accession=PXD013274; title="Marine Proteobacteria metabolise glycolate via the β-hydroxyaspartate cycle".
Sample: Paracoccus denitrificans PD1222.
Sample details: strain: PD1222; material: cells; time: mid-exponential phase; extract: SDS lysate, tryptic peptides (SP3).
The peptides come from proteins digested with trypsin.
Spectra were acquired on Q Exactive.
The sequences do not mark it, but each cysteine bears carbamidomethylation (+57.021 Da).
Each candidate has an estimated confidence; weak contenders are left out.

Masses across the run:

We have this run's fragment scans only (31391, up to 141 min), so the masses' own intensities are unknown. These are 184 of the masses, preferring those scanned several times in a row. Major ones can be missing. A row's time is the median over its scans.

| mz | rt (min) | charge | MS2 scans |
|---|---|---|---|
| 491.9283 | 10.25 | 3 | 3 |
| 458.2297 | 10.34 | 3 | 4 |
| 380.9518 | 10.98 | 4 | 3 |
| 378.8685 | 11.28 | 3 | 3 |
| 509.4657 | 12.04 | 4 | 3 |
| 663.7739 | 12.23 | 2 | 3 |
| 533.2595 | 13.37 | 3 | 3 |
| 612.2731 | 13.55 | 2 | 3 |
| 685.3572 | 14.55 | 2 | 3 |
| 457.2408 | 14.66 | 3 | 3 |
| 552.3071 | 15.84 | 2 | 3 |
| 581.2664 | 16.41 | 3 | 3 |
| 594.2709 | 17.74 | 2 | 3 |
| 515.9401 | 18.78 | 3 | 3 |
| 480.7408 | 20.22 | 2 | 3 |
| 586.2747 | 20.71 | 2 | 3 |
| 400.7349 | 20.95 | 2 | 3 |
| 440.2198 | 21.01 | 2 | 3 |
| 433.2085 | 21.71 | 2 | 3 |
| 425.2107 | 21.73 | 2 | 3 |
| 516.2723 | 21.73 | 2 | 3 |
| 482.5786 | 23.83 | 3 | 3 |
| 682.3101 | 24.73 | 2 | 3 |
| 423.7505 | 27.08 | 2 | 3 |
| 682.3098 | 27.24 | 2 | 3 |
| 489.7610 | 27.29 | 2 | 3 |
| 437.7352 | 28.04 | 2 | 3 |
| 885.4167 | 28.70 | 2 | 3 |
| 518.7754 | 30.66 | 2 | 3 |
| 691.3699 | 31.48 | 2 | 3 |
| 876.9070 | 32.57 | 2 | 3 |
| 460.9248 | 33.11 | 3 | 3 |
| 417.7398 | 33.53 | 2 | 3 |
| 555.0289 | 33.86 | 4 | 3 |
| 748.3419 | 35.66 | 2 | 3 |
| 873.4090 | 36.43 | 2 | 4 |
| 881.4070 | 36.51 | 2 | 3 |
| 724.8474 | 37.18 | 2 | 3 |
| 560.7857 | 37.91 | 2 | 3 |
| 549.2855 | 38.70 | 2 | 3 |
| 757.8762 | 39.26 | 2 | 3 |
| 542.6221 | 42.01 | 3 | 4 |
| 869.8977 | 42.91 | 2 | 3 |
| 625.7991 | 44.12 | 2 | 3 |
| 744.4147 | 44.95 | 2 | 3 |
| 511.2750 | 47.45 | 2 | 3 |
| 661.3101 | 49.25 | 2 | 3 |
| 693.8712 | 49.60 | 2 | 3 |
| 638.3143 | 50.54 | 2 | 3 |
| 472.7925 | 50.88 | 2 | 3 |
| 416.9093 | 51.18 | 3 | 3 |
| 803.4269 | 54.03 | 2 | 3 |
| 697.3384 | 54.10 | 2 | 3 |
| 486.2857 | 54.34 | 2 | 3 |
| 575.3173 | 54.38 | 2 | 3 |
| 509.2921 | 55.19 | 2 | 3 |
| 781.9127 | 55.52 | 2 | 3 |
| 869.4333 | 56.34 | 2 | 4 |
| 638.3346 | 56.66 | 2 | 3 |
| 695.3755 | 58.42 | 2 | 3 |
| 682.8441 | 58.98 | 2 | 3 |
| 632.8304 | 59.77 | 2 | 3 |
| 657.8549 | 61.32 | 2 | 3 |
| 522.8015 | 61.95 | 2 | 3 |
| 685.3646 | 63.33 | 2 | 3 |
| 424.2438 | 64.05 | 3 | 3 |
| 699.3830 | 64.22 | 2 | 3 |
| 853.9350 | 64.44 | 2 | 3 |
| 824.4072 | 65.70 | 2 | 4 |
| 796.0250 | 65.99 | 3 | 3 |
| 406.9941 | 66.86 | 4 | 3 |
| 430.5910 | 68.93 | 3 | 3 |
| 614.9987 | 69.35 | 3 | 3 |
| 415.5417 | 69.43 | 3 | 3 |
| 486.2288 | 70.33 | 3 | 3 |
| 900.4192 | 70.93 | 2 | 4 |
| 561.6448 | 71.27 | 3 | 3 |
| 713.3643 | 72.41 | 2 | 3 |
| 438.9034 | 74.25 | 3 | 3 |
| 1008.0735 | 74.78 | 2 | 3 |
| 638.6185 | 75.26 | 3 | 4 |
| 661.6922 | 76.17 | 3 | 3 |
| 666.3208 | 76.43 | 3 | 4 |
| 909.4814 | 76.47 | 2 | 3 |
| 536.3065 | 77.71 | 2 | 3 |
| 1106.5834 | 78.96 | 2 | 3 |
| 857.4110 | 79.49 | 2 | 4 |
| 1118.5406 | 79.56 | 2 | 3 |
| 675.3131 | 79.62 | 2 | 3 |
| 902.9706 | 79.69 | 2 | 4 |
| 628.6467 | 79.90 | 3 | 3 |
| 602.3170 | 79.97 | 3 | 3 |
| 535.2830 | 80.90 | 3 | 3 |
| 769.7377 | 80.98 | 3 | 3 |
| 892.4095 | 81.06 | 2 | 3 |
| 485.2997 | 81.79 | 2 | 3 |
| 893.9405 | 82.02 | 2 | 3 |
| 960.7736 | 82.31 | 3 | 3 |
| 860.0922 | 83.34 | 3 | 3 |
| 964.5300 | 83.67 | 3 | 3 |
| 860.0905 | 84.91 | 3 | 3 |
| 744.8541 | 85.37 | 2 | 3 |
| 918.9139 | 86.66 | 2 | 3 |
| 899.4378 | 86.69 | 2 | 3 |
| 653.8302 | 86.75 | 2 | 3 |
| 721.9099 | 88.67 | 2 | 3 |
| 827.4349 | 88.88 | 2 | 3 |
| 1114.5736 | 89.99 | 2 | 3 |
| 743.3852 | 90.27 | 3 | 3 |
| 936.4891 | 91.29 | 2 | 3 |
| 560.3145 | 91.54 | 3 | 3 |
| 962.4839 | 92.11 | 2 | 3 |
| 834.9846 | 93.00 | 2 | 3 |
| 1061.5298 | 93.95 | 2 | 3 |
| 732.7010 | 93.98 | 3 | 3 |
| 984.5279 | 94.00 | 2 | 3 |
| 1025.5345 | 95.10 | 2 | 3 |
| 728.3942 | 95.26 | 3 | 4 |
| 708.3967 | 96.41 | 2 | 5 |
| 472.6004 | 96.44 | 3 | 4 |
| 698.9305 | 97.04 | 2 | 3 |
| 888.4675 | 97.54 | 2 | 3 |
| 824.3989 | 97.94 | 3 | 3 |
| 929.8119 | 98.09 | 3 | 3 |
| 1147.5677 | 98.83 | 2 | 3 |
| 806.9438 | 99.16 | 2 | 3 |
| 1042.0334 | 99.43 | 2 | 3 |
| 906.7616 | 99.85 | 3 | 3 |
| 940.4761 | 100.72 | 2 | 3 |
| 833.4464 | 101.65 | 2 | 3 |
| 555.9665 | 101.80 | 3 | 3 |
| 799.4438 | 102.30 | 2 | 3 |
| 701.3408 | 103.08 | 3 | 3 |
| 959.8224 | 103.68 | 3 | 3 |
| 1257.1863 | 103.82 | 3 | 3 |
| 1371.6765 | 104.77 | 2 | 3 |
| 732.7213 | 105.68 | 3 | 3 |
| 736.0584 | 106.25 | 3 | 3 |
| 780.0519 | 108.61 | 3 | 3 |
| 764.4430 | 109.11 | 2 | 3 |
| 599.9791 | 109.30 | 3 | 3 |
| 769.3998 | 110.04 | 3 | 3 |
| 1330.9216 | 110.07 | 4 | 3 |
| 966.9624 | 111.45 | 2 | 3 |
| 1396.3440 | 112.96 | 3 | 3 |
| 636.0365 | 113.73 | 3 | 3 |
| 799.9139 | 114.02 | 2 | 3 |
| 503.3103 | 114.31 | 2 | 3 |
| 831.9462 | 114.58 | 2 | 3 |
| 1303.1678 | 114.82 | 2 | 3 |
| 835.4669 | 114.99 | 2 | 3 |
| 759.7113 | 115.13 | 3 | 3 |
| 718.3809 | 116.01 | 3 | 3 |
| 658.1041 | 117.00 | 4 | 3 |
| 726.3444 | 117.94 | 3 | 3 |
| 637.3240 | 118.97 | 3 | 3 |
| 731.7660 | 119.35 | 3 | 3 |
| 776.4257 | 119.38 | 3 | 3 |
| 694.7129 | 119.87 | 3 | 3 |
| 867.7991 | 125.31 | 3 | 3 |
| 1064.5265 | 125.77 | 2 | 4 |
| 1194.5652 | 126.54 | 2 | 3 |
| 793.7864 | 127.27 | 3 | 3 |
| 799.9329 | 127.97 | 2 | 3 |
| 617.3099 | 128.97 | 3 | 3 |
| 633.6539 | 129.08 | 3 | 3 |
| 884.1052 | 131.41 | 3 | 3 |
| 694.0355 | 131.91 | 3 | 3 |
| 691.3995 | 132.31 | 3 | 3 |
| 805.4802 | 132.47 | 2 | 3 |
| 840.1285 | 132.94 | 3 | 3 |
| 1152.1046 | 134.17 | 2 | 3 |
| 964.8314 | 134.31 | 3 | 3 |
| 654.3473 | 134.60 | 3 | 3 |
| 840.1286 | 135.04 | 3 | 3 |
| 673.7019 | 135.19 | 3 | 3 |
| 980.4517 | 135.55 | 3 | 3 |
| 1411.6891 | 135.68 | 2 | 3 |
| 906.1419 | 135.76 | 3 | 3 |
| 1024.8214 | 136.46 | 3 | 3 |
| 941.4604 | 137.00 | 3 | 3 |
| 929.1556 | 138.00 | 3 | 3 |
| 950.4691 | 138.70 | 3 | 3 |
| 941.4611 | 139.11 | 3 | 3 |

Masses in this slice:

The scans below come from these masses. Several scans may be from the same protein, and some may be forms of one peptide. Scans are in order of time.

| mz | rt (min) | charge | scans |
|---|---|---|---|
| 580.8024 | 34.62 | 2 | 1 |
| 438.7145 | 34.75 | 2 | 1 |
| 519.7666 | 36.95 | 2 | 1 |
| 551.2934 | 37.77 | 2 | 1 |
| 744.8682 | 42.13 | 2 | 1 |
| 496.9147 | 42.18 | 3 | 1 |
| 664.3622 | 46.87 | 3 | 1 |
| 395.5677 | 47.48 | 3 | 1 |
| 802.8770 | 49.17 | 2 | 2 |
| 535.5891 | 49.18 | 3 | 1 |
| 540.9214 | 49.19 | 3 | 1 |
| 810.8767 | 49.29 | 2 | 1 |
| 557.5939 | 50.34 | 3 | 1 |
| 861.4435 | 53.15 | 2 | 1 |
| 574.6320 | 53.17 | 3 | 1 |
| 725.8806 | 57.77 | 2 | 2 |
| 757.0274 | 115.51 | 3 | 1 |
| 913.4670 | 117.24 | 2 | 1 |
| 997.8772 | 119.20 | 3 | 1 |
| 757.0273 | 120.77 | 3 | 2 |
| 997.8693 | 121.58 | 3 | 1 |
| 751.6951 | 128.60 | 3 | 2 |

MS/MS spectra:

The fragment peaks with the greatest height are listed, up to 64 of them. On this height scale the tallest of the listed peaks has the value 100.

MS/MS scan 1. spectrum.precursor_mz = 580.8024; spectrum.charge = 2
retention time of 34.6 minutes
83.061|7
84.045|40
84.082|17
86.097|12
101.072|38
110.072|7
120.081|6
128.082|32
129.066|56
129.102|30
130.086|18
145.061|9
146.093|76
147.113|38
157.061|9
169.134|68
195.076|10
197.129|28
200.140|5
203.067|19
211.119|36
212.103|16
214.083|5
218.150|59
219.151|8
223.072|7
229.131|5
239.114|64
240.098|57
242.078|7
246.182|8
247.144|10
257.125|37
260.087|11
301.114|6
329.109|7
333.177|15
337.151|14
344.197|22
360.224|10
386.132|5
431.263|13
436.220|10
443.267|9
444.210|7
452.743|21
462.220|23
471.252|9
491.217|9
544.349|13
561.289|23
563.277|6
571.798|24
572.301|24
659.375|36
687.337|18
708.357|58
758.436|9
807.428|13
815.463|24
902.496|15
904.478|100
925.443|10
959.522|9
Fragment annotation: y1 +K = 147.113 | y2 +A = 218.150 | y3 +D = 333.177 | y4 +E = 462.220 | y5 +V = 561.289 | y6 +F = 708.357 | y7 +V = 807.428 | y8 +P = 904.478 | y8^2 = 452.743 | b2 +QQ = 257.125 | y1-H2O = 129.102 | y1-NH3 = 130.086 | y2-H2O = 200.140 | y4-H2O = 444.210 | b2-H2O = 239.114 | b2-NH3 = 240.098 | b3-NH3 = 337.151 | b4-NH3 = 436.220 | b8-H2O = 925.443 | a1 = 101.072 | a2 = 229.131 | parent-H2O^2 = 571.798 | int(PV-CO) = 169.134 | int(PV) = 197.129 | int(VF-CO) = 219.151 | int(VF) = 247.144 | int(PVF) = 344.197 | int(PVFV) = 443.267 | int(FVED) = 491.217 | int(PVFVED) = 687.337 | immonium E-H2O = 84.045 | immonium K-NH3 = 84.082 | immonium F = 120.081 | parent-H2O^2 M+1 = 572.301
Suggested sequence: QQPVFVEDAK (0.99)
Protein: Methionine synthase (B12-independent) (Pden_1355, A1B1R3)
Probable co-eluting peptide: SDGSGVDLANVK/2 at m/z 581.29, with b2 = 203.067 | y2 = 246.182 | b3 = 260.087 | y3 = 360.224 | y4 = 431.263 | y5 = 544.349 | y6 = 659.375 | y7 = 758.436 | y8 = 815.463 | y9 = 902.496 | y10 = 959.522

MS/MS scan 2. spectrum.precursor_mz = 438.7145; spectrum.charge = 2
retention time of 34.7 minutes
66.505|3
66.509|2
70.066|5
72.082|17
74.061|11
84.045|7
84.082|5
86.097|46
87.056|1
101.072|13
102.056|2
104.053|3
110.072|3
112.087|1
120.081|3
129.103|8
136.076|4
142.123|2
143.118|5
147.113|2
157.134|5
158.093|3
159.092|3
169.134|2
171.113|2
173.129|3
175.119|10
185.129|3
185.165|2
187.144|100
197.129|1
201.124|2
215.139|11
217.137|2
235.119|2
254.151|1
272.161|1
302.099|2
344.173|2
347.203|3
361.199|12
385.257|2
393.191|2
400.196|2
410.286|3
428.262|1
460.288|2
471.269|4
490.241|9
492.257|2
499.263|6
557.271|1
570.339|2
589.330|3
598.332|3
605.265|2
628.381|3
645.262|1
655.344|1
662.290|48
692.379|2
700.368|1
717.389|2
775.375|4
Fragment annotation: y1 +R = 175.119 | y2 +W = 361.199 | y3 +E = 490.241 | y4 +D = 605.265 | y5 +G = 662.290 | y6 +L = 775.375 | b2 +TL = 215.139 | b3 +G = 272.161 | y1-NH3 = 158.093 | y2-NH3 = 344.173 | y5-NH3 = 645.262 | b2-H2O = 197.129 | b3-H2O = 254.151 | a1 = 74.061 | a2 = 187.144 | int(LG-CO) = 143.118 | int(LG) = 171.113 | int(GDE) = 302.099 | immonium E-H2O = 84.045 | immonium L/I = 86.097 | immonium E = 102.056 | immonium R-NH3 = 112.087 | immonium W = 159.092
Suggested sequence: TLGDEWR (0.99)
Protein: Methionine synthase (B12-independent) (Pden_1355, A1B1R3)

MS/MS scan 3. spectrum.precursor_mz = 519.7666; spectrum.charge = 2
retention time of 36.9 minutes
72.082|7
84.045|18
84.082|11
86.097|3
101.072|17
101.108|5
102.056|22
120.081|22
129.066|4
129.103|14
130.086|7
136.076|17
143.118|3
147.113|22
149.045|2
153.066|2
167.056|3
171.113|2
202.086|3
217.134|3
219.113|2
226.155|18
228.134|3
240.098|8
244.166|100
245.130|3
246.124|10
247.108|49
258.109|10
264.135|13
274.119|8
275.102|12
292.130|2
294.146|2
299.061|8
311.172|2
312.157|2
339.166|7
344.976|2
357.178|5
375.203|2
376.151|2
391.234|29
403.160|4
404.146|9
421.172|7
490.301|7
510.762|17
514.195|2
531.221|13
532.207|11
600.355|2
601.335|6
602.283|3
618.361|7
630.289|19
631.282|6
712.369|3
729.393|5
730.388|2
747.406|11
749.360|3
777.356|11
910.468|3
Fragment annotation: y1 +K = 147.113 | y2 +P = 244.166 | y3 +F = 391.234 | y4 +V = 490.301 | y5 +Q = 618.361 | y6 +E = 747.406 | y7 +Y = 910.468 | b2 +QY = 292.130 | b3 +E = 421.172 | y1-H2O = 129.103 | y1-NH3 = 130.086 | y2-H2O = 226.155 | y5-NH3 = 601.335 | y6-H2O = 729.393 | b2-H2O = 274.119 | b2-NH3 = 275.102 | b3-H2O = 403.160 | b3-NH3 = 404.146 | b4-H2O = 531.221 | b4-NH3 = 532.207 | b5-H2O = 630.289 | b6-H2O = 777.356 | a1 = 101.072 | a2 = 264.135 | parent-H2O^2 = 510.762 | int(FP-CO) = 217.134 | int(QV) = 228.134 | int(EQ-H2O) = 240.098 | int(FP) = 245.130 | int(EQ) = 258.109 | int(EQV-H2O) = 339.166 | int(EQV) = 357.178 | int(QVF) = 375.203 | immonium V = 72.082 | immonium E-H2O = 84.045 | immonium K-NH3 = 84.082 | immonium K = 101.108 | immonium E = 102.056 | immonium F = 120.081 | immonium Y = 136.076
Suggested sequence: QYEQVFPK (0.99)
Protein: Methionine synthase (B12-independent) (Pden_1355, A1B1R3)

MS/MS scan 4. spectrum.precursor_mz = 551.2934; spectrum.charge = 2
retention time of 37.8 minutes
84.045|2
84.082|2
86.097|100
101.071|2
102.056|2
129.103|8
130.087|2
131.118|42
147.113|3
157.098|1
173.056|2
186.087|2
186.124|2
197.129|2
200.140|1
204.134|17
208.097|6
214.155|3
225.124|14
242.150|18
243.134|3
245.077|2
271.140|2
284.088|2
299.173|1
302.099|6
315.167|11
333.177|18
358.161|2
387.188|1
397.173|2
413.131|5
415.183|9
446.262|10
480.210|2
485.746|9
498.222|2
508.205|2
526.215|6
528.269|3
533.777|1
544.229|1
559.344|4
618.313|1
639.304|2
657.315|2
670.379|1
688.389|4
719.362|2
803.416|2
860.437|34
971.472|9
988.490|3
Fragment annotation: y1 +K = 147.113 | y2 +G = 204.134 | y3 +E = 333.177 | y4 +I = 446.262 | y5 +L = 559.344 | y6 +E = 688.389 | y7 +D = 803.416 | y8 +G = 860.437 | y9 +Q = 988.490 | b2 +LQ = 242.150 | b3 +G = 299.173 | y1-H2O = 129.103 | y1-NH3 = 130.087 | y2-H2O = 186.124 | y3-H2O = 315.167 | y6-H2O = 670.379 | y9-NH3 = 971.472 | y9-H2O^2 = 485.746 | b2-NH3 = 225.124 | b4-NH3 = 397.173 | b5-NH3 = 526.215 | b6-NH3 = 639.304 | a2 = 214.155 | int(GD) = 173.056 | int(QG) = 186.087 | int(EL) = 243.134 | int(DE) = 245.077 | int(GDE-H2O) = 284.088 | int(GDE) = 302.099 | int(DEL) = 358.161 | int(GDEL) = 415.183 | immonium E-H2O = 84.045 | immonium K-NH3 = 84.082 | immonium L/I = 86.097 | immonium Q = 101.071 | immonium E = 102.056
Suggested sequence: LQGDELIEGK (0.99)
Protein: Methionine synthase (B12-independent) (Pden_1355, A1B1R3)

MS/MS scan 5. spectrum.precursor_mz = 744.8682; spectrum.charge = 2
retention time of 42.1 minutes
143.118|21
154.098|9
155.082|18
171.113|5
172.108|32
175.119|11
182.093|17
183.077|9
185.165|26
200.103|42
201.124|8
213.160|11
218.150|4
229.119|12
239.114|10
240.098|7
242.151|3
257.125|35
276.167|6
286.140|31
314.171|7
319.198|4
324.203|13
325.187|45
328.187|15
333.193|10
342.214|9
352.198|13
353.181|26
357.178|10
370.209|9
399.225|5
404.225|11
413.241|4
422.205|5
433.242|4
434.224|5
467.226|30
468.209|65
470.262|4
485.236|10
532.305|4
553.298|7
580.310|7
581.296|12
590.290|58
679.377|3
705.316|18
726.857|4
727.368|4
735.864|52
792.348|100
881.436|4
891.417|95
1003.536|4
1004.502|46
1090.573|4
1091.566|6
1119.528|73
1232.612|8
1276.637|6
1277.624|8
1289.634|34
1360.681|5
Fragment annotation: y1 +R = 175.119 | y2 +T = 276.167 | y3 +Q = 404.225 | y5 +GE = 590.290 | y6 +D = 705.316 | y7 +S = 792.348 | y8 +V = 891.417 | y9 +I = 1004.502 | y10 +D = 1119.528 | y11 +I = 1232.612 | y12 +G = 1289.634 | y13 +A = 1360.681 | b2 +QA = 200.103 | b3 +G = 257.125 | b4 +I = 370.209 | b5 +D = 485.236 | b2-H2O = 182.093 | b2-NH3 = 183.077 | b3-H2O = 239.114 | b3-NH3 = 240.098 | b4-H2O = 352.198 | b4-NH3 = 353.181 | b5-H2O = 467.226 | b5-NH3 = 468.209 | b6-H2O = 580.310 | b6-NH3 = 581.296 | b7-H2O = 679.377 | b9-H2O = 881.436 | a2 = 172.108 | a4 = 342.214 | parent-H2O^2 = 735.864 | int(GI-CO) = 143.118 | int(GI) = 171.113 | int(ID-CO) = 201.124 | int(ID) = 229.119 | int(AGI) = 242.151 | int(GID) = 286.140 | int(AGID) = 357.178
Suggested sequence: QAGIDIVSDGEQTR (0.99)
Protein: Methionine synthase (B12-independent) (Pden_1355, A1B1R3)
Probable co-eluting peptide: VLDASTQEIVNTAK/2 at m/z 744.90, with b2 = 213.160 | y2 = 218.150 | y3 = 319.198 | b3 = 328.187 | b4 = 399.225 | y4 = 433.242 | y9 = 1003.536 | y10 = 1090.573 | y12 = 1276.637

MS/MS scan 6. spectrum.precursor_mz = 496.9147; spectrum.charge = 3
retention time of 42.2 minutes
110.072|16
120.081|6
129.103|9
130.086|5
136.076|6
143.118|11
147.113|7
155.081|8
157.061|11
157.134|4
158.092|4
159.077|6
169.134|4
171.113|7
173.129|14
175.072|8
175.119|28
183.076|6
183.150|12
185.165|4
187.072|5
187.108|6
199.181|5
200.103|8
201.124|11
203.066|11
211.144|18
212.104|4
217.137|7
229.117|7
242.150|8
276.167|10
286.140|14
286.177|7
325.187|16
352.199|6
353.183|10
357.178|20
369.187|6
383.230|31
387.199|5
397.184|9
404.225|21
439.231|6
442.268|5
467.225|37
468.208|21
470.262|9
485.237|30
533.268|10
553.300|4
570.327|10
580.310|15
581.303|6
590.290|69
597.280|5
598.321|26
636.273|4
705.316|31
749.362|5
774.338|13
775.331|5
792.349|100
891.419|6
The same neutral mass as scan 5, at another charge and at about the same time. The peaks in common include that scan's b5, y1, y2, y3, y5, y6, y7 and y8.
Fragment annotation: y1 +R = 175.119 | y2 +T = 276.167 | y3 +Q = 404.225 | y4 +E = 533.268 | y5 +G = 590.290 | y6 +D = 705.316 | y7 +S = 792.349 | y8 +V = 891.419 | b2 +QA = 200.103 | b5 +GID = 485.237 | b6 +I = 598.321 | y1-NH3 = 158.092 | y3-NH3 = 387.199 | y7-H2O = 774.338 | b2-NH3 = 183.076 | b4-H2O = 352.199 | b4-NH3 = 353.183 | b5-H2O = 467.225 | b5-NH3 = 468.208 | b6-H2O = 580.310 | a6 = 570.327 | int(GI-CO) = 143.118 | int(GE-CO) = 159.077 | int(GI) = 171.113 | int(SD-CO) = 175.072 | int(GE) = 187.072 | int(VS) = 187.108 | int(ID-CO) = 201.124 | int(SD) = 203.066 | int(ID) = 229.117 | int(AGI) = 242.150 | int(GID) = 286.140 | int(AGID) = 357.178
Suggested sequence: QAGIDIVSDGEQTR (0.99)
Protein: Methionine synthase (B12-independent) (Pden_1355, A1B1R3)

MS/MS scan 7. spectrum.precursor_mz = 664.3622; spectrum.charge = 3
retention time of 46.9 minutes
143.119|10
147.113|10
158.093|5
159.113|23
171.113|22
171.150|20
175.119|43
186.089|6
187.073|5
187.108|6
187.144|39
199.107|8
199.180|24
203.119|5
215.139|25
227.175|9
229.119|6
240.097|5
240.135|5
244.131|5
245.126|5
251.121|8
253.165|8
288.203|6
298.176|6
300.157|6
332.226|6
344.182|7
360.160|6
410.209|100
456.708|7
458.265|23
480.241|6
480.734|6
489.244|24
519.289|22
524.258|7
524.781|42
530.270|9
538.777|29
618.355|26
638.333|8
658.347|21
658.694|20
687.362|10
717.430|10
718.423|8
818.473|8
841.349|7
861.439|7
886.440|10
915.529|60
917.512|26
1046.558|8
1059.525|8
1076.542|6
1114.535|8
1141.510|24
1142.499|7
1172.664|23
Fragment annotation: y1 +R = 175.119 | y5 = 519.289 | y6 +V = 618.355 | y7 +V = 717.430 | y8 +T = 818.473 | y9 +P = 915.529 | y9^2 = 458.265 | y12 +ASV = 1172.664 | y16^2 = 861.439 | b6^2 = 410.209 | b8^2 +AS = 489.244 | b9 +V = 1076.542 | b9^2 = 538.777 | b12^2 +PTV = 687.362 | y1-NH3 = 158.093 | y2-NH3 = 245.126 | b2-NH3 = 253.165 | b5-NH3^2 = 344.182 | b8-H2O^2 = 480.241 | b8-NH3^2 = 480.734 | b9-NH3 = 1059.525 | b9-NH3^2 = 530.270 | parent-H2O^3 = 658.347 | parent-NH3^3 = 658.694 | int(SV-CO) = 159.113 | int(PT-CO) = 171.113 | int(DA) = 187.073 | int(SV) = 187.108 | int(PT) = 199.107 | int(VPT) = 298.176
Suggested sequence: IRDRYDASVPTVVGTVSR (0.99)
Protein: Methionine synthase (B12-independent) (Pden_1355, A1B1R3)

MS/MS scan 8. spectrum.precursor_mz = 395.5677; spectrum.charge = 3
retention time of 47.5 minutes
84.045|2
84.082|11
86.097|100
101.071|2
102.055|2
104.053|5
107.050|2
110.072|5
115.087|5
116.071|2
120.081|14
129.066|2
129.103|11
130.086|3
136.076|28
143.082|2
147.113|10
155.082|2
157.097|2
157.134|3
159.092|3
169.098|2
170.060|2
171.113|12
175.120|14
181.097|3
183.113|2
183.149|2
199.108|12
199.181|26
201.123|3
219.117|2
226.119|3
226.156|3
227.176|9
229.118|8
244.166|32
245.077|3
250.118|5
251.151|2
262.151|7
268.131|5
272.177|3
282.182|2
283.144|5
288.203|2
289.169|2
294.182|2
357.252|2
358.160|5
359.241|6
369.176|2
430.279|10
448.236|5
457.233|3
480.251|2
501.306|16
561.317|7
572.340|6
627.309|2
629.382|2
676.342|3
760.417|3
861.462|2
Fragment annotation: y1 +K = 147.113 | y2 +P = 244.166 | y3 +L = 357.252 | y5 +GS = 501.306 | y5^2 = 251.151 | y6 +A = 572.340 | y8 +ST = 760.417 | y9 +T = 861.462 | b2 +LL = 227.176 | y1-H2O = 129.103 | y1-NH3 = 130.086 | y2-H2O = 226.156 | a2 = 199.181 | int(AG-CO) = 101.071 | int(AG) = 129.066 | int(PT-CO) = 171.113 | int(PT-H2O) = 181.097 | int(SL-H2O) = 183.113 | int(PT) = 199.108 | int(SL) = 201.123 | immonium K-NH3 = 84.082 | immonium L/I = 86.097
Suggested sequence: LLPTSTAGSLPK (0.99)
Protein: Methionine synthase (B12-independent) (Pden_1355, A1B1R3)

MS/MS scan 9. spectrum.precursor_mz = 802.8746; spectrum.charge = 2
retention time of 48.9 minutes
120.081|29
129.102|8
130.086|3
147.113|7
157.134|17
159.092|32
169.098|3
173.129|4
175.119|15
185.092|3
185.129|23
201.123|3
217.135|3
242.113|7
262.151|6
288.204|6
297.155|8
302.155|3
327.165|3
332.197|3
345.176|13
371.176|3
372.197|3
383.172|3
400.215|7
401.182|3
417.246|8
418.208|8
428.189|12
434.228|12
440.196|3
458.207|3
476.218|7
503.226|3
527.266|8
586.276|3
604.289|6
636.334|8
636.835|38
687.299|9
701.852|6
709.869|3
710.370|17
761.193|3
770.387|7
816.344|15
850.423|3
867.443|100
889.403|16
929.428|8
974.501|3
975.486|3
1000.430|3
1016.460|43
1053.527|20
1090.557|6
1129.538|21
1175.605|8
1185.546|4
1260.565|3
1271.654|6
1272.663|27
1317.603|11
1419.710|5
Fragment annotation: y1 +R = 175.119 | y2 +S = 262.151 | y4 +QH = 527.266 | y5 +C = 687.299 | y6 +E = 816.344 | y7 +L = 929.428 | y8 +S = 1016.460 | y9 +I = 1129.538 | y11 +GM = 1317.603 | b4 = 345.176 | b5 +M = 476.218 | b4-H2O = 327.165 | b5-H2O = 458.207 | int(IGM) = 302.155
Suggested sequence: SSIGMISLECQHSR (0.90)
Protein: Methionine synthase (B12-independent) (Pden_1355, A1B1R3)

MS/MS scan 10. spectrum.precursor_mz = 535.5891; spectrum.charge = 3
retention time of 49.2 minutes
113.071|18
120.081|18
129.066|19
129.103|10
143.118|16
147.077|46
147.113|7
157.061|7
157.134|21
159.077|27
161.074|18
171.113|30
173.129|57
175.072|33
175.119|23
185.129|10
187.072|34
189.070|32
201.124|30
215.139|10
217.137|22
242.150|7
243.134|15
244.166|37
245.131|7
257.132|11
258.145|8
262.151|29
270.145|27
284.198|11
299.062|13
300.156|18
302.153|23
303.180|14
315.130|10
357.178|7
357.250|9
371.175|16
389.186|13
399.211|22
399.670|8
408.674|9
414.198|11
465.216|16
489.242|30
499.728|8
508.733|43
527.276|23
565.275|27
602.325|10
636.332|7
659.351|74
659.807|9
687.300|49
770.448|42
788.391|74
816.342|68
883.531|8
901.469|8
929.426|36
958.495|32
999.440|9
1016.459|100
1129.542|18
Same neutral mass as scan 9, at another charge and at about the same time. The peaks in common include scan 9's y1, y2, y5, y6, y7, y8 and y9.
Fragment annotation: y1 +R = 175.119 | y2 +S = 262.151 | y3 +H = 399.211 | y5 +CQ = 687.300 | y6 +E = 816.342 | y6^2 = 408.674 | y7 +L = 929.426 | y7^2 = 465.216 | y8 +S = 1016.459 | y8^2 = 508.733 | y9 +I = 1129.542 | y9^2 = 565.275 | b2 +SS = 175.072 | y6-H2O^2 = 399.670 | y8-NH3 = 999.440 | y8-H2O^2 = 499.728 | b2-H2O = 157.061 | b3-H2O = 270.145 | a2 = 147.077 | int(SIG) = 258.145 | int(IGM) = 302.153 | int(SIGM) = 389.186
Suggested sequence: SSIGMISLECQHSR (0.99)
Protein: Methionine synthase (B12-independent) (Pden_1355, A1B1R3)
Probable co-eluting peptide: LGIEGLGEQR/2 at m/z 536.29, with b2 = 171.113 | b3 = 284.198 | y2 = 303.180 | y4 = 489.242 | y5 = 602.325 | y6 = 659.351 | y7 = 788.391 | y8 = 901.469 | y9 = 958.495

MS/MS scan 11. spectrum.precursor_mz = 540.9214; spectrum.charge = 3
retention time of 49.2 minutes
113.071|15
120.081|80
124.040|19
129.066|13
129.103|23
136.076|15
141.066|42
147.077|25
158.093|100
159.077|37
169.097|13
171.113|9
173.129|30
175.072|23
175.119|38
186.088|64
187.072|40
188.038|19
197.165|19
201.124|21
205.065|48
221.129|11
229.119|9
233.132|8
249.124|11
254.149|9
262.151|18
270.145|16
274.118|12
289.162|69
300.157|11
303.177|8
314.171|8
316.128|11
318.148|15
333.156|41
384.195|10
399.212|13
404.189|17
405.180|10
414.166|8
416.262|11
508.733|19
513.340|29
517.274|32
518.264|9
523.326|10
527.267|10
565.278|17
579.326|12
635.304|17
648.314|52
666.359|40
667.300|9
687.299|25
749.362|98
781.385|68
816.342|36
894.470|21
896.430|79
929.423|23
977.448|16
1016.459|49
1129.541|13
Relative to scan 10, the neutral mass is about 16.00 Da heavier. The peaks in common include that scan's y3, y5, y6, y7, y8, y8^2, y9 and y9^2.
Fragment annotation: y1 +R = 175.119 | y2 +S = 262.151 | y3 +H = 399.212 | y4 +Q = 527.267 | y5 +C = 687.299 | y6 +E = 816.342 | y7 +L = 929.423 | y8 +S = 1016.459 | y8^2 = 508.733 | y9 +I = 1129.541 | y9^2 = 565.278 | y11^2 +GM(ox) = 667.300 | b2 +SS = 175.072 | y1-NH3 = 158.093 | y11-CH4SO^2 = 635.304 | b3-H2O = 270.145 | a2 = 147.077 | int(IGM(ox)) = 318.148 | int(SIGM(ox)) = 405.180
Suggested sequence: SSIGM(ox)ISLECQHSR (0.99)
Protein: Methionine synthase (B12-independent) (Pden_1355, A1B1R3)
Probable co-eluting peptide: DALDSYIQR/2 at m/z 540.77, with b2 = 187.072 | b3 = 300.157 | y2 = 303.177 | y3 = 416.262 | y4 = 579.326 | y5 = 666.359 | y6 = 781.385 | y7 = 894.470

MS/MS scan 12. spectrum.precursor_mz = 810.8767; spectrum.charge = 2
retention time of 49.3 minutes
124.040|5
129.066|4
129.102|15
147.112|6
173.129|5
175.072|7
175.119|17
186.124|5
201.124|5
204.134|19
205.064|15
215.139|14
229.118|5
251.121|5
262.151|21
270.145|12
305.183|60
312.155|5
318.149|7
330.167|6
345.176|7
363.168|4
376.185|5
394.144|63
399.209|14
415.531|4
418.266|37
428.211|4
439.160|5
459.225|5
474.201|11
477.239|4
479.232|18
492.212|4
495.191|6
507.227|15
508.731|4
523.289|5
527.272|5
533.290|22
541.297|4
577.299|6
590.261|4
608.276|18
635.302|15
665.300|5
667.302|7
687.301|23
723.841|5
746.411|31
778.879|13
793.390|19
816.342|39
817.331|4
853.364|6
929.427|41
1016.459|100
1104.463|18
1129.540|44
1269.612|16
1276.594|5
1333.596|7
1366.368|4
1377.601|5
The same neutral mass as scan 11, in a different charge state and at about the same time. Shared peaks include that scan's y4, y5, y6, y7, y8, y8^2, y9 and y11^2.
Fragment annotation: y1 +R = 175.119 | y2 +S = 262.151 | y3 +H = 399.209 | y4 +Q = 527.272 | y5 +C = 687.301 | y6 +E = 816.342 | y7 +L = 929.427 | y8 +S = 1016.459 | y8^2 = 508.731 | y9 +I = 1129.540 | y10 +M(ox) = 1276.594 | y11 +G = 1333.596 | y11^2 = 667.302 | y12^2 +I = 723.841 | b2 +SS = 175.072 | b4 +IG = 345.176 | b5 +M(ox) = 492.212 | y11-CH4SO^2 = 635.302 | b3-H2O = 270.145 | b5-CH4SO = 428.211 | b5-H2O = 474.201 | b6-CH4SO = 541.297 | parent-CH4SO^2 = 778.879 | int(SI-CO) = 173.129 | int(SI) = 201.124 | int(GM(ox)) = 205.064 | int(SLE-H2O) = 312.155 | int(IGM(ox)) = 318.149 | int(SLE) = 330.167
Suggested sequence: SSIGM(ox)ISLECQHSR (0.99)
Protein: Methionine synthase (B12-independent) (Pden_1355, A1B1R3)

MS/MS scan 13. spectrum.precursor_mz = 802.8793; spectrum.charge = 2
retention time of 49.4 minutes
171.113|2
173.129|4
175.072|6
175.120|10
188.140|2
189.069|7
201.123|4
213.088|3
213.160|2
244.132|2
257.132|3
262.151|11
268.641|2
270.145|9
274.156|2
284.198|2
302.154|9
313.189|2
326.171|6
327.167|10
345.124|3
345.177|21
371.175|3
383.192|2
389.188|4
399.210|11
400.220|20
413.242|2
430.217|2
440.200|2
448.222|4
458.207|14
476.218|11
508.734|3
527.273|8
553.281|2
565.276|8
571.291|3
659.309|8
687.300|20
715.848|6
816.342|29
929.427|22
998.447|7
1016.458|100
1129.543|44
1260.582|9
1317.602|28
Same neutral mass as scan 10, in a different charge state and at about the same time. The peaks in common include scan 10's y3, y5, y6, y7, y8, y8^2, y9 and y9^2.
Fragment annotation: y1 +R = 175.120 | y2 +S = 262.151 | y3 +H = 399.210 | y4 +Q = 527.273 | y5 +C = 687.300 | y6 +E = 816.342 | y7 +L = 929.427 | y8 +S = 1016.458 | y8^2 = 508.734 | y9 +I = 1129.543 | y9^2 = 565.276 | y10 +M = 1260.582 | y11 +G = 1317.602 | y11^2 = 659.309 | y12^2 +I = 715.848 | b2 +SS = 175.072 | b4 +IG = 345.177 | b5 +M = 476.218 | y8-H2O = 998.447 | b3-H2O = 270.145 | b4-H2O = 327.167 | b5-H2O = 458.207 | b6-H2O = 571.291 | a5 = 448.222 | int(IG) = 171.113 | int(SI-CO) = 173.129 | int(GM) = 189.069 | int(SI) = 201.123 | int(IGM) = 302.154 | int(SIGM) = 389.188
Suggested sequence: SSIGMISLECQHSR (0.99)
Protein: Methionine synthase (B12-independent) (Pden_1355, A1B1R3)

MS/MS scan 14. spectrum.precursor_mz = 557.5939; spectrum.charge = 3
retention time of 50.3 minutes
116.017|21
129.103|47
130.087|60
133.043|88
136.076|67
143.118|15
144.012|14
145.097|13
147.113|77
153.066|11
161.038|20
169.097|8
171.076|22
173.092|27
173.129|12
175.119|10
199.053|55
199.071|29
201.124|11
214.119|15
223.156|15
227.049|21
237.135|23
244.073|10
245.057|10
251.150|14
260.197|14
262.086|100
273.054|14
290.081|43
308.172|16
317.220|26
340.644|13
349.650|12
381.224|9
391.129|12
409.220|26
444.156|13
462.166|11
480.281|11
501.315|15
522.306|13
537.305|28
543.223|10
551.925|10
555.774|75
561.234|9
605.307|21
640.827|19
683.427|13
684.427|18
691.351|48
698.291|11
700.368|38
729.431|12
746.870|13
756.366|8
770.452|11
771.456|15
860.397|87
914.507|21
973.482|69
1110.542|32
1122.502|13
Fragment annotation: y1 +K = 147.113 | y2 +I = 260.197 | y3 +G = 317.220 | y4 +Y = 480.281 | y5 +G = 537.305 | y6 +Y = 700.368 | y7 +C = 860.397 | y8 +I = 973.482 | y9 +H = 1110.542 | y9^2 = 555.774 | y10^2 +V = 605.307 | y11^2 +A = 640.827 | y12^2 +T = 691.351 | b2 +CE = 290.081 | b3 +T = 391.129 | b4 +A = 462.166 | b5 +V = 561.234 | b6 +H = 698.291 | b6^2 = 349.650 | y1-H2O = 129.103 | y1-NH3 = 130.087 | y13-H2O^2 = 746.870 | b4-H2O = 444.156 | b5-H2O = 543.223 | b6-H2O^2 = 340.644 | a1 = 133.043 | a2 = 262.086 | int(TA-CO) = 145.097 | int(TA) = 173.092 | int(HI-CO) = 223.156 | int(VH) = 237.135 | int(HI) = 251.150 | int(AVH) = 308.172 | int(TAVH) = 409.220 | immonium Y = 136.076
Suggested sequence: CETAVHICYGYGIK (0.99)
Protein: Methionine synthase (B12-independent) (Pden_1355, A1B1R3)

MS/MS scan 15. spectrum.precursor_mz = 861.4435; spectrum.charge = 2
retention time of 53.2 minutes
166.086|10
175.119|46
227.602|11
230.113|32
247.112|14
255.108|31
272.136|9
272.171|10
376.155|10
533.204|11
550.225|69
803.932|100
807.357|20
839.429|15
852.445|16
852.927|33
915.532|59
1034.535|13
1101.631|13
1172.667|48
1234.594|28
Against scan 7, the neutral mass is about 269.19 Da lighter. The peaks in common include that scan's y1, y9 and y12. Moved by the same mass: scan 7's b9 to 807.357 (b7 here).
Fragment annotation: y1 +R = 175.119 | y9 = 915.532 | y11 +SV = 1101.631 | y12 +A = 1172.667 | y15^2 +RYD = 803.932 | b2 +DR = 272.136 | b4 +YD = 550.225 | b7 +ASV = 807.357 | b2-NH3 = 255.108 | b4-NH3 = 533.204 | parent-H2O^2 = 852.445 | parent-NH3^2 = 852.927
Suggested sequence: DRYDASVPTVVGTVSR (0.90)
Protein: Methionine synthase (B12-independent) (Pden_1355, A1B1R3)

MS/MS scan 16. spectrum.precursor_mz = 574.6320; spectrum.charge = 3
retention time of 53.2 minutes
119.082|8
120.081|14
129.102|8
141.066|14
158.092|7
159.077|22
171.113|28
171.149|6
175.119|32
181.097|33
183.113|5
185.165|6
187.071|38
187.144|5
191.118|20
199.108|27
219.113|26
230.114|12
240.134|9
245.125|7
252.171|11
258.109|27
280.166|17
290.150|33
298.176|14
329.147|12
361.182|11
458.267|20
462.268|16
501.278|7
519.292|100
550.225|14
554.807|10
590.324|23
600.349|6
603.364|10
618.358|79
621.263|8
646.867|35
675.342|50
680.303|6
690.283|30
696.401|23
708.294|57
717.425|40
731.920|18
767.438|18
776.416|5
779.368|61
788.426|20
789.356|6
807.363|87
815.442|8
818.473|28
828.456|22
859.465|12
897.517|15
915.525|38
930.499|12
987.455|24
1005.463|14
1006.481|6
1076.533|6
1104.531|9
The same neutral mass as scan 15, in a different charge state and at about the same time. Shared peaks include scan 15's b4, b7, y1 and y9.
Fragment annotation: y1 +R = 175.119 | y4 +TVS = 462.268 | y5 +G = 519.292 | y6 +V = 618.358 | y7 +V = 717.425 | y8 +T = 818.473 | y9 +P = 915.525 | y9^2 = 458.267 | b4 = 550.225 | b5 +A = 621.263 | b6 +S = 708.294 | b7 +V = 807.363 | b9 +PT = 1005.463 | b10 +V = 1104.531 | y1-NH3 = 158.092 | y2-NH3 = 245.125 | y5-H2O = 501.278 | y6-H2O = 600.349 | y9-H2O = 897.517 | b6-H2O = 690.283 | b7-H2O = 789.356 | b9-H2O = 987.455 | a6 = 680.303 | a7 = 779.368 | a10 = 1076.533 | int(AS-H2O) = 141.066 | int(AS) = 159.077 | int(PT-CO) = 171.113 | int(PT-H2O) = 181.097 | int(DA) = 187.071 | int(PT) = 199.108 | int(VPT-H2O) = 280.166 | int(VPT) = 298.176
Suggested sequence: DRYDASVPTVVGTVSR (0.99)
Protein: Methionine synthase (B12-independent) (Pden_1355, A1B1R3)
Probable co-eluting peptide: AFAALGVSAADR/2 at m/z 574.81, with b2 = 219.113 | b3 = 290.150 | y3 = 361.182 | y7 = 675.342 | b9 = 788.426 | b10 = 859.465 | y10 = 930.499

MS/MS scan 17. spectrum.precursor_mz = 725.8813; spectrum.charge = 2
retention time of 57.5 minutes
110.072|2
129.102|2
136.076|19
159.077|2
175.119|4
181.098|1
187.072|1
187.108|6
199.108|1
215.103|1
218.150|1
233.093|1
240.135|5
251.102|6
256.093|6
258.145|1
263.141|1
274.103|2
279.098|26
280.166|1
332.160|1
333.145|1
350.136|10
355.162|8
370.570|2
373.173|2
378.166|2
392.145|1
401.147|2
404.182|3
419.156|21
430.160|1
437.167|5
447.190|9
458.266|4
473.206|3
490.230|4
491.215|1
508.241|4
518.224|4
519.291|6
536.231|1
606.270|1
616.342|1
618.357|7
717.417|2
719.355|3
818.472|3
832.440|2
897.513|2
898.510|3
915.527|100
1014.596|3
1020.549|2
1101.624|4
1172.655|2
Relative to scan 15, the neutral mass is about 271.12 Da lighter. The peaks in common include scan 15's y1, y9, y11 and y12. Moved by the same mass: that scan's b4 to 279.098 (b2 here), b7 to 536.231 (b5 here).
Fragment annotation: y1 +R = 175.119 | y5 = 519.291 | y6 +V = 618.357 | y7 +V = 717.417 | y8 +T = 818.472 | y9 +P = 915.527 | y9^2 = 458.266 | y10 +V = 1014.596 | y11 +S = 1101.624 | y12 +A = 1172.655 | b2 +YD = 279.098 | b3 +A = 350.136 | b4 +S = 437.167 | b5 +V = 536.231 | y9-H2O = 897.513 | b4-H2O = 419.156 | b5-H2O = 518.224 | a2 = 251.102 | a5 = 508.241 | int(AS) = 159.077 | int(PT-H2O) = 181.098 | int(DA) = 187.072 | int(SV) = 187.108 | int(PT) = 199.108 | int(ASV-H2O) = 240.135 | int(DAS-H2O) = 256.093 | int(ASV) = 258.145 | int(DAS) = 274.103 | int(DASV) = 373.173 | immonium Y = 136.076
Suggested sequence: YDASVPTVVGTVSR (0.99)
Protein: Methionine synthase (B12-independent) (Pden_1355, A1B1R3)

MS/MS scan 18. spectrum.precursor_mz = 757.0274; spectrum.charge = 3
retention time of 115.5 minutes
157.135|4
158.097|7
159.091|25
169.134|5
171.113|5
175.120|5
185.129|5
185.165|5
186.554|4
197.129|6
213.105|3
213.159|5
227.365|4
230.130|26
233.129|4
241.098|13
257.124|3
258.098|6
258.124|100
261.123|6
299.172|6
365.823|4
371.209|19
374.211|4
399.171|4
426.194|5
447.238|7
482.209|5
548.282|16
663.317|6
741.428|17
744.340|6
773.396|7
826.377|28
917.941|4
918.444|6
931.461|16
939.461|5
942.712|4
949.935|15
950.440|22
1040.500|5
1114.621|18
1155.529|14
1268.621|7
Fragment annotation: y3 +HYK = 447.238 | y4 +T = 548.282 | y5 +D = 663.317 | y6 +Y = 826.377 | y7 +L = 939.461 | y8 +T = 1040.500 | y9 +D = 1155.529 | y10 +I = 1268.621 | y16^2 = 949.935 | b2 +WA = 258.124 | b3 +L = 371.209 | y16-CH4SO^2 = 917.941 | a2 = 230.130 | int(AL-CO) = 157.135 | int(AL) = 185.129 | int(PGPM(ox)) = 399.171 | immonium W = 159.091 | y16-CH4SO^2 M+1 = 918.444 | y16^2 M+1 = 950.440
Suggested sequence: WALPGPM(ox)TMIDTLYDTHYK (0.60); or WALPGPMTM(ox)IDTLYDTHYK (0.40)
Protein: Methionine synthase (B12-independent) (Pden_1355, A1B1R3)

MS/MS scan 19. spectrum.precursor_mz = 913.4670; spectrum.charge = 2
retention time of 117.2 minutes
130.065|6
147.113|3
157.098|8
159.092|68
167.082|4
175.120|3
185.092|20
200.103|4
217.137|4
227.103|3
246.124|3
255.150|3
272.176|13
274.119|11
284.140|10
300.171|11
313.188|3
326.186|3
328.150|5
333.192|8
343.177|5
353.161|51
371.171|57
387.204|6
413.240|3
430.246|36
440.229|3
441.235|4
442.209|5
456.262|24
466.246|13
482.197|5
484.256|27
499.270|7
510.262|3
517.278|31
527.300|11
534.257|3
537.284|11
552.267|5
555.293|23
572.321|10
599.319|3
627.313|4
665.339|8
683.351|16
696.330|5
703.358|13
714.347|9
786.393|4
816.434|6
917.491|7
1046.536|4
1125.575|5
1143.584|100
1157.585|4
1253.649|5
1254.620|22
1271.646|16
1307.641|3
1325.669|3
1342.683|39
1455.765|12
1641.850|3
Fragment annotation: y1 +K = 147.113 | y2 +W = 333.192 | y3 +P = 430.246 | y4 +S = 517.278 | y5 +W = 703.358 | y6 +L = 816.434 | y7 +T = 917.491 | y8 +E = 1046.536 | y9 +P = 1143.584 | y10 +Q = 1271.646 | y11 +A = 1342.683 | y12 +L = 1455.765 | y13 +W = 1641.850 | b2 +PS = 185.092 | b3 +W = 371.171 | b4 +L = 484.256 | b5 +A = 555.293 | b6 +Q = 683.351 | y4-H2O = 499.270 | y9-H2O = 1125.575 | y10-NH3 = 1254.620 | b2-H2O = 167.082 | b3-H2O = 353.161 | b4-H2O = 466.246 | b5-H2O = 537.284 | b6-H2O = 665.339 | a2 = 157.098 | a3 = 343.177 | a4 = 456.262 | a5 = 527.300 | int(AQ) = 200.103 | int(PE) = 227.103 | int(SW-CO) = 246.124 | int(WL-CO) = 272.176 | int(SW) = 274.119 | int(PW) = 284.140 | int(WL) = 300.171 | int(LAQ) = 313.188 | int(PET) = 328.150 | int(SWL) = 387.204 | int(PETL) = 441.235 | int(PETLW) = 627.313 | int(PETLWS) = 714.347 | immonium W = 159.092
Suggested sequence: PSWLAQPETLWSPWK (0.99)
Protein: Methionine synthase (B12-independent) (Pden_1355, A1B1R3)

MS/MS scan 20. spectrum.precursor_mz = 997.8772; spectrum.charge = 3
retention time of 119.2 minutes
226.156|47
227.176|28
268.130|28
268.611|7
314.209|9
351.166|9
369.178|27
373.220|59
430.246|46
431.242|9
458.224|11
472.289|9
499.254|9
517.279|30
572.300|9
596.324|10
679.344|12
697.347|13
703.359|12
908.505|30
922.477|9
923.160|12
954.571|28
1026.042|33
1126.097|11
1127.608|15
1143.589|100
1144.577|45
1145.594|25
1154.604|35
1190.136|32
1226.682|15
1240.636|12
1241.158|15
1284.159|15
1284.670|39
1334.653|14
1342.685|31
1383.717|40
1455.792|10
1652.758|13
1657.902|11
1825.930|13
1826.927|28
Against scan 19, this peptide measures about 1165.69 Da heavier. Shared peaks include scan 19's y3, y4, y5, y9 and y11.
Fragment annotation: y3 +PWK = 430.246 | y4 +S = 517.279 | y5 +W = 703.359 | y9 = 1143.589 | y9^2 = 572.300 | y11 +AQ = 1342.685 | y15 = 1825.930 | y17^2 +PK = 1026.042 | y19^2 +SL = 1126.097 | y20^2 +G = 1154.604 | y21^2 +A = 1190.136 | y23^2 +ST = 1284.159 | b2 +LL = 227.176 | y20-H2O^2 = 1145.594 | int(PK) = 226.156 | int(PTSTA) = 458.224 | int(PKPSW) = 596.324 | y23^2 M+1 = 1284.670 | y15 M+1 = 1826.927
Suggested sequence: LLPTSTAGSLPKPSWLAQPETLWSPWK (0.90)
Protein: Methionine synthase (B12-independent) (Pden_1355, A1B1R3)

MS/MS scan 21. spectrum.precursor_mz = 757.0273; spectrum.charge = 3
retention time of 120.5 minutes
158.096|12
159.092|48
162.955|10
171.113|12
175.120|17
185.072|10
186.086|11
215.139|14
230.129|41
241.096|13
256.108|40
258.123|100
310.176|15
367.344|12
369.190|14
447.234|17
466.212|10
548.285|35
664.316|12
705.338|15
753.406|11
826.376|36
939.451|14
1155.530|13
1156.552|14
Fragment annotation: y2 +YK = 310.176 | y3 +H = 447.234 | y4 +T = 548.285 | y6 +YD = 826.376 | y7 +L = 939.451 | y9 +DT = 1155.530 | b2 +WA = 258.123 | a2 = 230.129 | int(TL) = 215.139 | immonium W = 159.092
Suggested sequence: WALPGPMTM(ox)IDTLYDTHYK (0.45); or WALPGPM(ox)TMIDTLYDTHYK (0.45)
Protein: Methionine synthase (B12-independent) (Pden_1355, A1B1R3)

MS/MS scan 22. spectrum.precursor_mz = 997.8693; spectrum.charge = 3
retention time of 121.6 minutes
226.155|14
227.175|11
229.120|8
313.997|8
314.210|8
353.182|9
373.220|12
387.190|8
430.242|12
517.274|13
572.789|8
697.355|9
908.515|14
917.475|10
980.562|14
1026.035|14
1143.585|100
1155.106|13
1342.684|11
Same precursor as scan 20, but 2 min later. Shared peaks include scan 20's b2, y3, y4, y9, y11 and y17^2.
Fragment annotation: y3 +PWK = 430.242 | y4 +S = 517.274 | y7 +TLW = 917.475 | y9 +PE = 1143.585 | y11 +AQ = 1342.684 | y17^2 = 1026.035 | b2 +LL = 227.175 | int(PK) = 226.155
Suggested sequence: LLPTSTAGSLPKPSWLAQPETLWSPWK (0.90)
Protein: Methionine synthase (B12-independent) (Pden_1355, A1B1R3)

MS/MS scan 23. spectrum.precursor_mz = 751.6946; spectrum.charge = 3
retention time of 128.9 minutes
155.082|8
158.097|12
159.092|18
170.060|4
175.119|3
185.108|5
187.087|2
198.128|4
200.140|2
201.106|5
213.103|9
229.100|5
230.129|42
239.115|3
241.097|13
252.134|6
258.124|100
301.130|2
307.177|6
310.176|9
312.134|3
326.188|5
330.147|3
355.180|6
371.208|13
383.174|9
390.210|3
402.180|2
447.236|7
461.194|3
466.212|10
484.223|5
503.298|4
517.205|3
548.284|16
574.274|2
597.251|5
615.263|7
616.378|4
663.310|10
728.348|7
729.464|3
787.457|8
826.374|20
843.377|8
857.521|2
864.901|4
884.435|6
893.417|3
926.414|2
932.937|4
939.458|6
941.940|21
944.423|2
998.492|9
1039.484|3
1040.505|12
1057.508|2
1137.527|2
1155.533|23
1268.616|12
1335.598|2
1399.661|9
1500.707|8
Fragment annotation: y2 +YK = 310.176 | y3 +H = 447.236 | y4 +T = 548.284 | y5 +D = 663.310 | y6 +Y = 826.374 | y7 +L = 939.458 | y8 +T = 1040.505 | y9 +D = 1155.533 | y10 +I = 1268.616 | y11 +M = 1399.661 | y12 +T = 1500.707 | y14^2 +PM = 864.901 | y15^2 +G = 893.417 | y16^2 +P = 941.940 | y17^2 +L = 998.492 | b2 +WA = 258.124 | b3 +L = 371.208 | y9-H2O = 1137.527 | y16-H2O^2 = 932.937 | a2 = 230.129 | int(PG) = 155.082 | int(PM-CO) = 201.106 | int(PM) = 229.100 | int(TH) = 239.115 | int(PGP) = 252.134 | int(HY) = 301.130 | int(PMT) = 330.147 | int(PGPM) = 383.174 | int(THY) = 402.180 | int(PGPMT) = 484.223 | int(YDTH) = 517.205 | int(PMTMI) = 574.274 | int(PGPMTM) = 615.263 | immonium W = 159.092
Suggested sequence: WALPGPMTMIDTLYDTHYK (0.99)
Protein: Methionine synthase (B12-independent) (Pden_1355, A1B1R3)

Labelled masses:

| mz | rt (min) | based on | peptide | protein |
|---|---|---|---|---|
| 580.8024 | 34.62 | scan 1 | QQPVFVEDAK | Methionine synthase (B12-independent) (A1B1R3) |
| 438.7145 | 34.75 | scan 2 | TLGDEWR | Methionine synthase (B12-independent) (A1B1R3) |
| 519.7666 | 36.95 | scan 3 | QYEQVFPK | Methionine synthase (B12-independent) (A1B1R3) |
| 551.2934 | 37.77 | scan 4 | LQGDELIEGK | Methionine synthase (B12-independent) (A1B1R3) |
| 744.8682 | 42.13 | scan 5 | QAGIDIVSDGEQTR | Methionine synthase (B12-independent) (A1B1R3) |
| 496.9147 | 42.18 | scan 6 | QAGIDIVSDGEQTR | Methionine synthase (B12-independent) (A1B1R3) |
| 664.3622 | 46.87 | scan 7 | IRDRYDASVPTVVGTVSR | Methionine synthase (B12-independent) (A1B1R3) |
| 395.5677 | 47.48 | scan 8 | LLPTSTAGSLPK | Methionine synthase (B12-independent) (A1B1R3) |
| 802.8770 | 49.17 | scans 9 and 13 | SSIGMISLECQHSR | Methionine synthase (B12-independent) (A1B1R3) |
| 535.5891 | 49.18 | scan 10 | SSIGMISLECQHSR | Methionine synthase (B12-independent) (A1B1R3) |
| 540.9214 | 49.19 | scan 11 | SSIGM(ox)ISLECQHSR | Methionine synthase (B12-independent) (A1B1R3) |
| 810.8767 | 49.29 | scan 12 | SSIGM(ox)ISLECQHSR | Methionine synthase (B12-independent) (A1B1R3) |
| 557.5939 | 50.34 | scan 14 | CETAVHICYGYGIK | Methionine synthase (B12-independent) (A1B1R3) |
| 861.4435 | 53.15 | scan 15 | DRYDASVPTVVGTVSR | Methionine synthase (B12-independent) (A1B1R3) |
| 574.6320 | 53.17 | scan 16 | DRYDASVPTVVGTVSR | Methionine synthase (B12-independent) (A1B1R3) |
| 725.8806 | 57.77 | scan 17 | YDASVPTVVGTVSR | Methionine synthase (B12-independent) (A1B1R3) |
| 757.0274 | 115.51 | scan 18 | WALPGPM(ox)TMIDTLYDTHYK (site uncertain) | Methionine synthase (B12-independent) (A1B1R3) |
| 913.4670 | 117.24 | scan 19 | PSWLAQPETLWSPWK | Methionine synthase (B12-independent) (A1B1R3) |
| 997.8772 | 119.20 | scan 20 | LLPTSTAGSLPKPSWLAQPETLWSPWK | Methionine synthase (B12-independent) (A1B1R3) |
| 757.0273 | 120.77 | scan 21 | WALPGPMTM(ox)IDTLYDTHYK (site uncertain) | Methionine synthase (B12-independent) (A1B1R3) |
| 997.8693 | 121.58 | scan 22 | LLPTSTAGSLPKPSWLAQPETLWSPWK | Methionine synthase (B12-independent) (A1B1R3) |
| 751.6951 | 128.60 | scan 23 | WALPGPMTMIDTLYDTHYK | Methionine synthase (B12-independent) (A1B1R3) |

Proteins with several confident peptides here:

- Scans 1, 2, 3, 4, 5, 6, 7, 8, 9, 10, 11, 12, 13, 14, 15, 16, 17, 18, 19, 20, 21, 22 and 23: 14 peptides of Methionine synthase (B12-independent) (Pden_1355, A1B1R3). These scans cover residues 4-40, 53-66, 90-117, 129-147, 206-219, 227-241 and 245-258 of its 345 residues.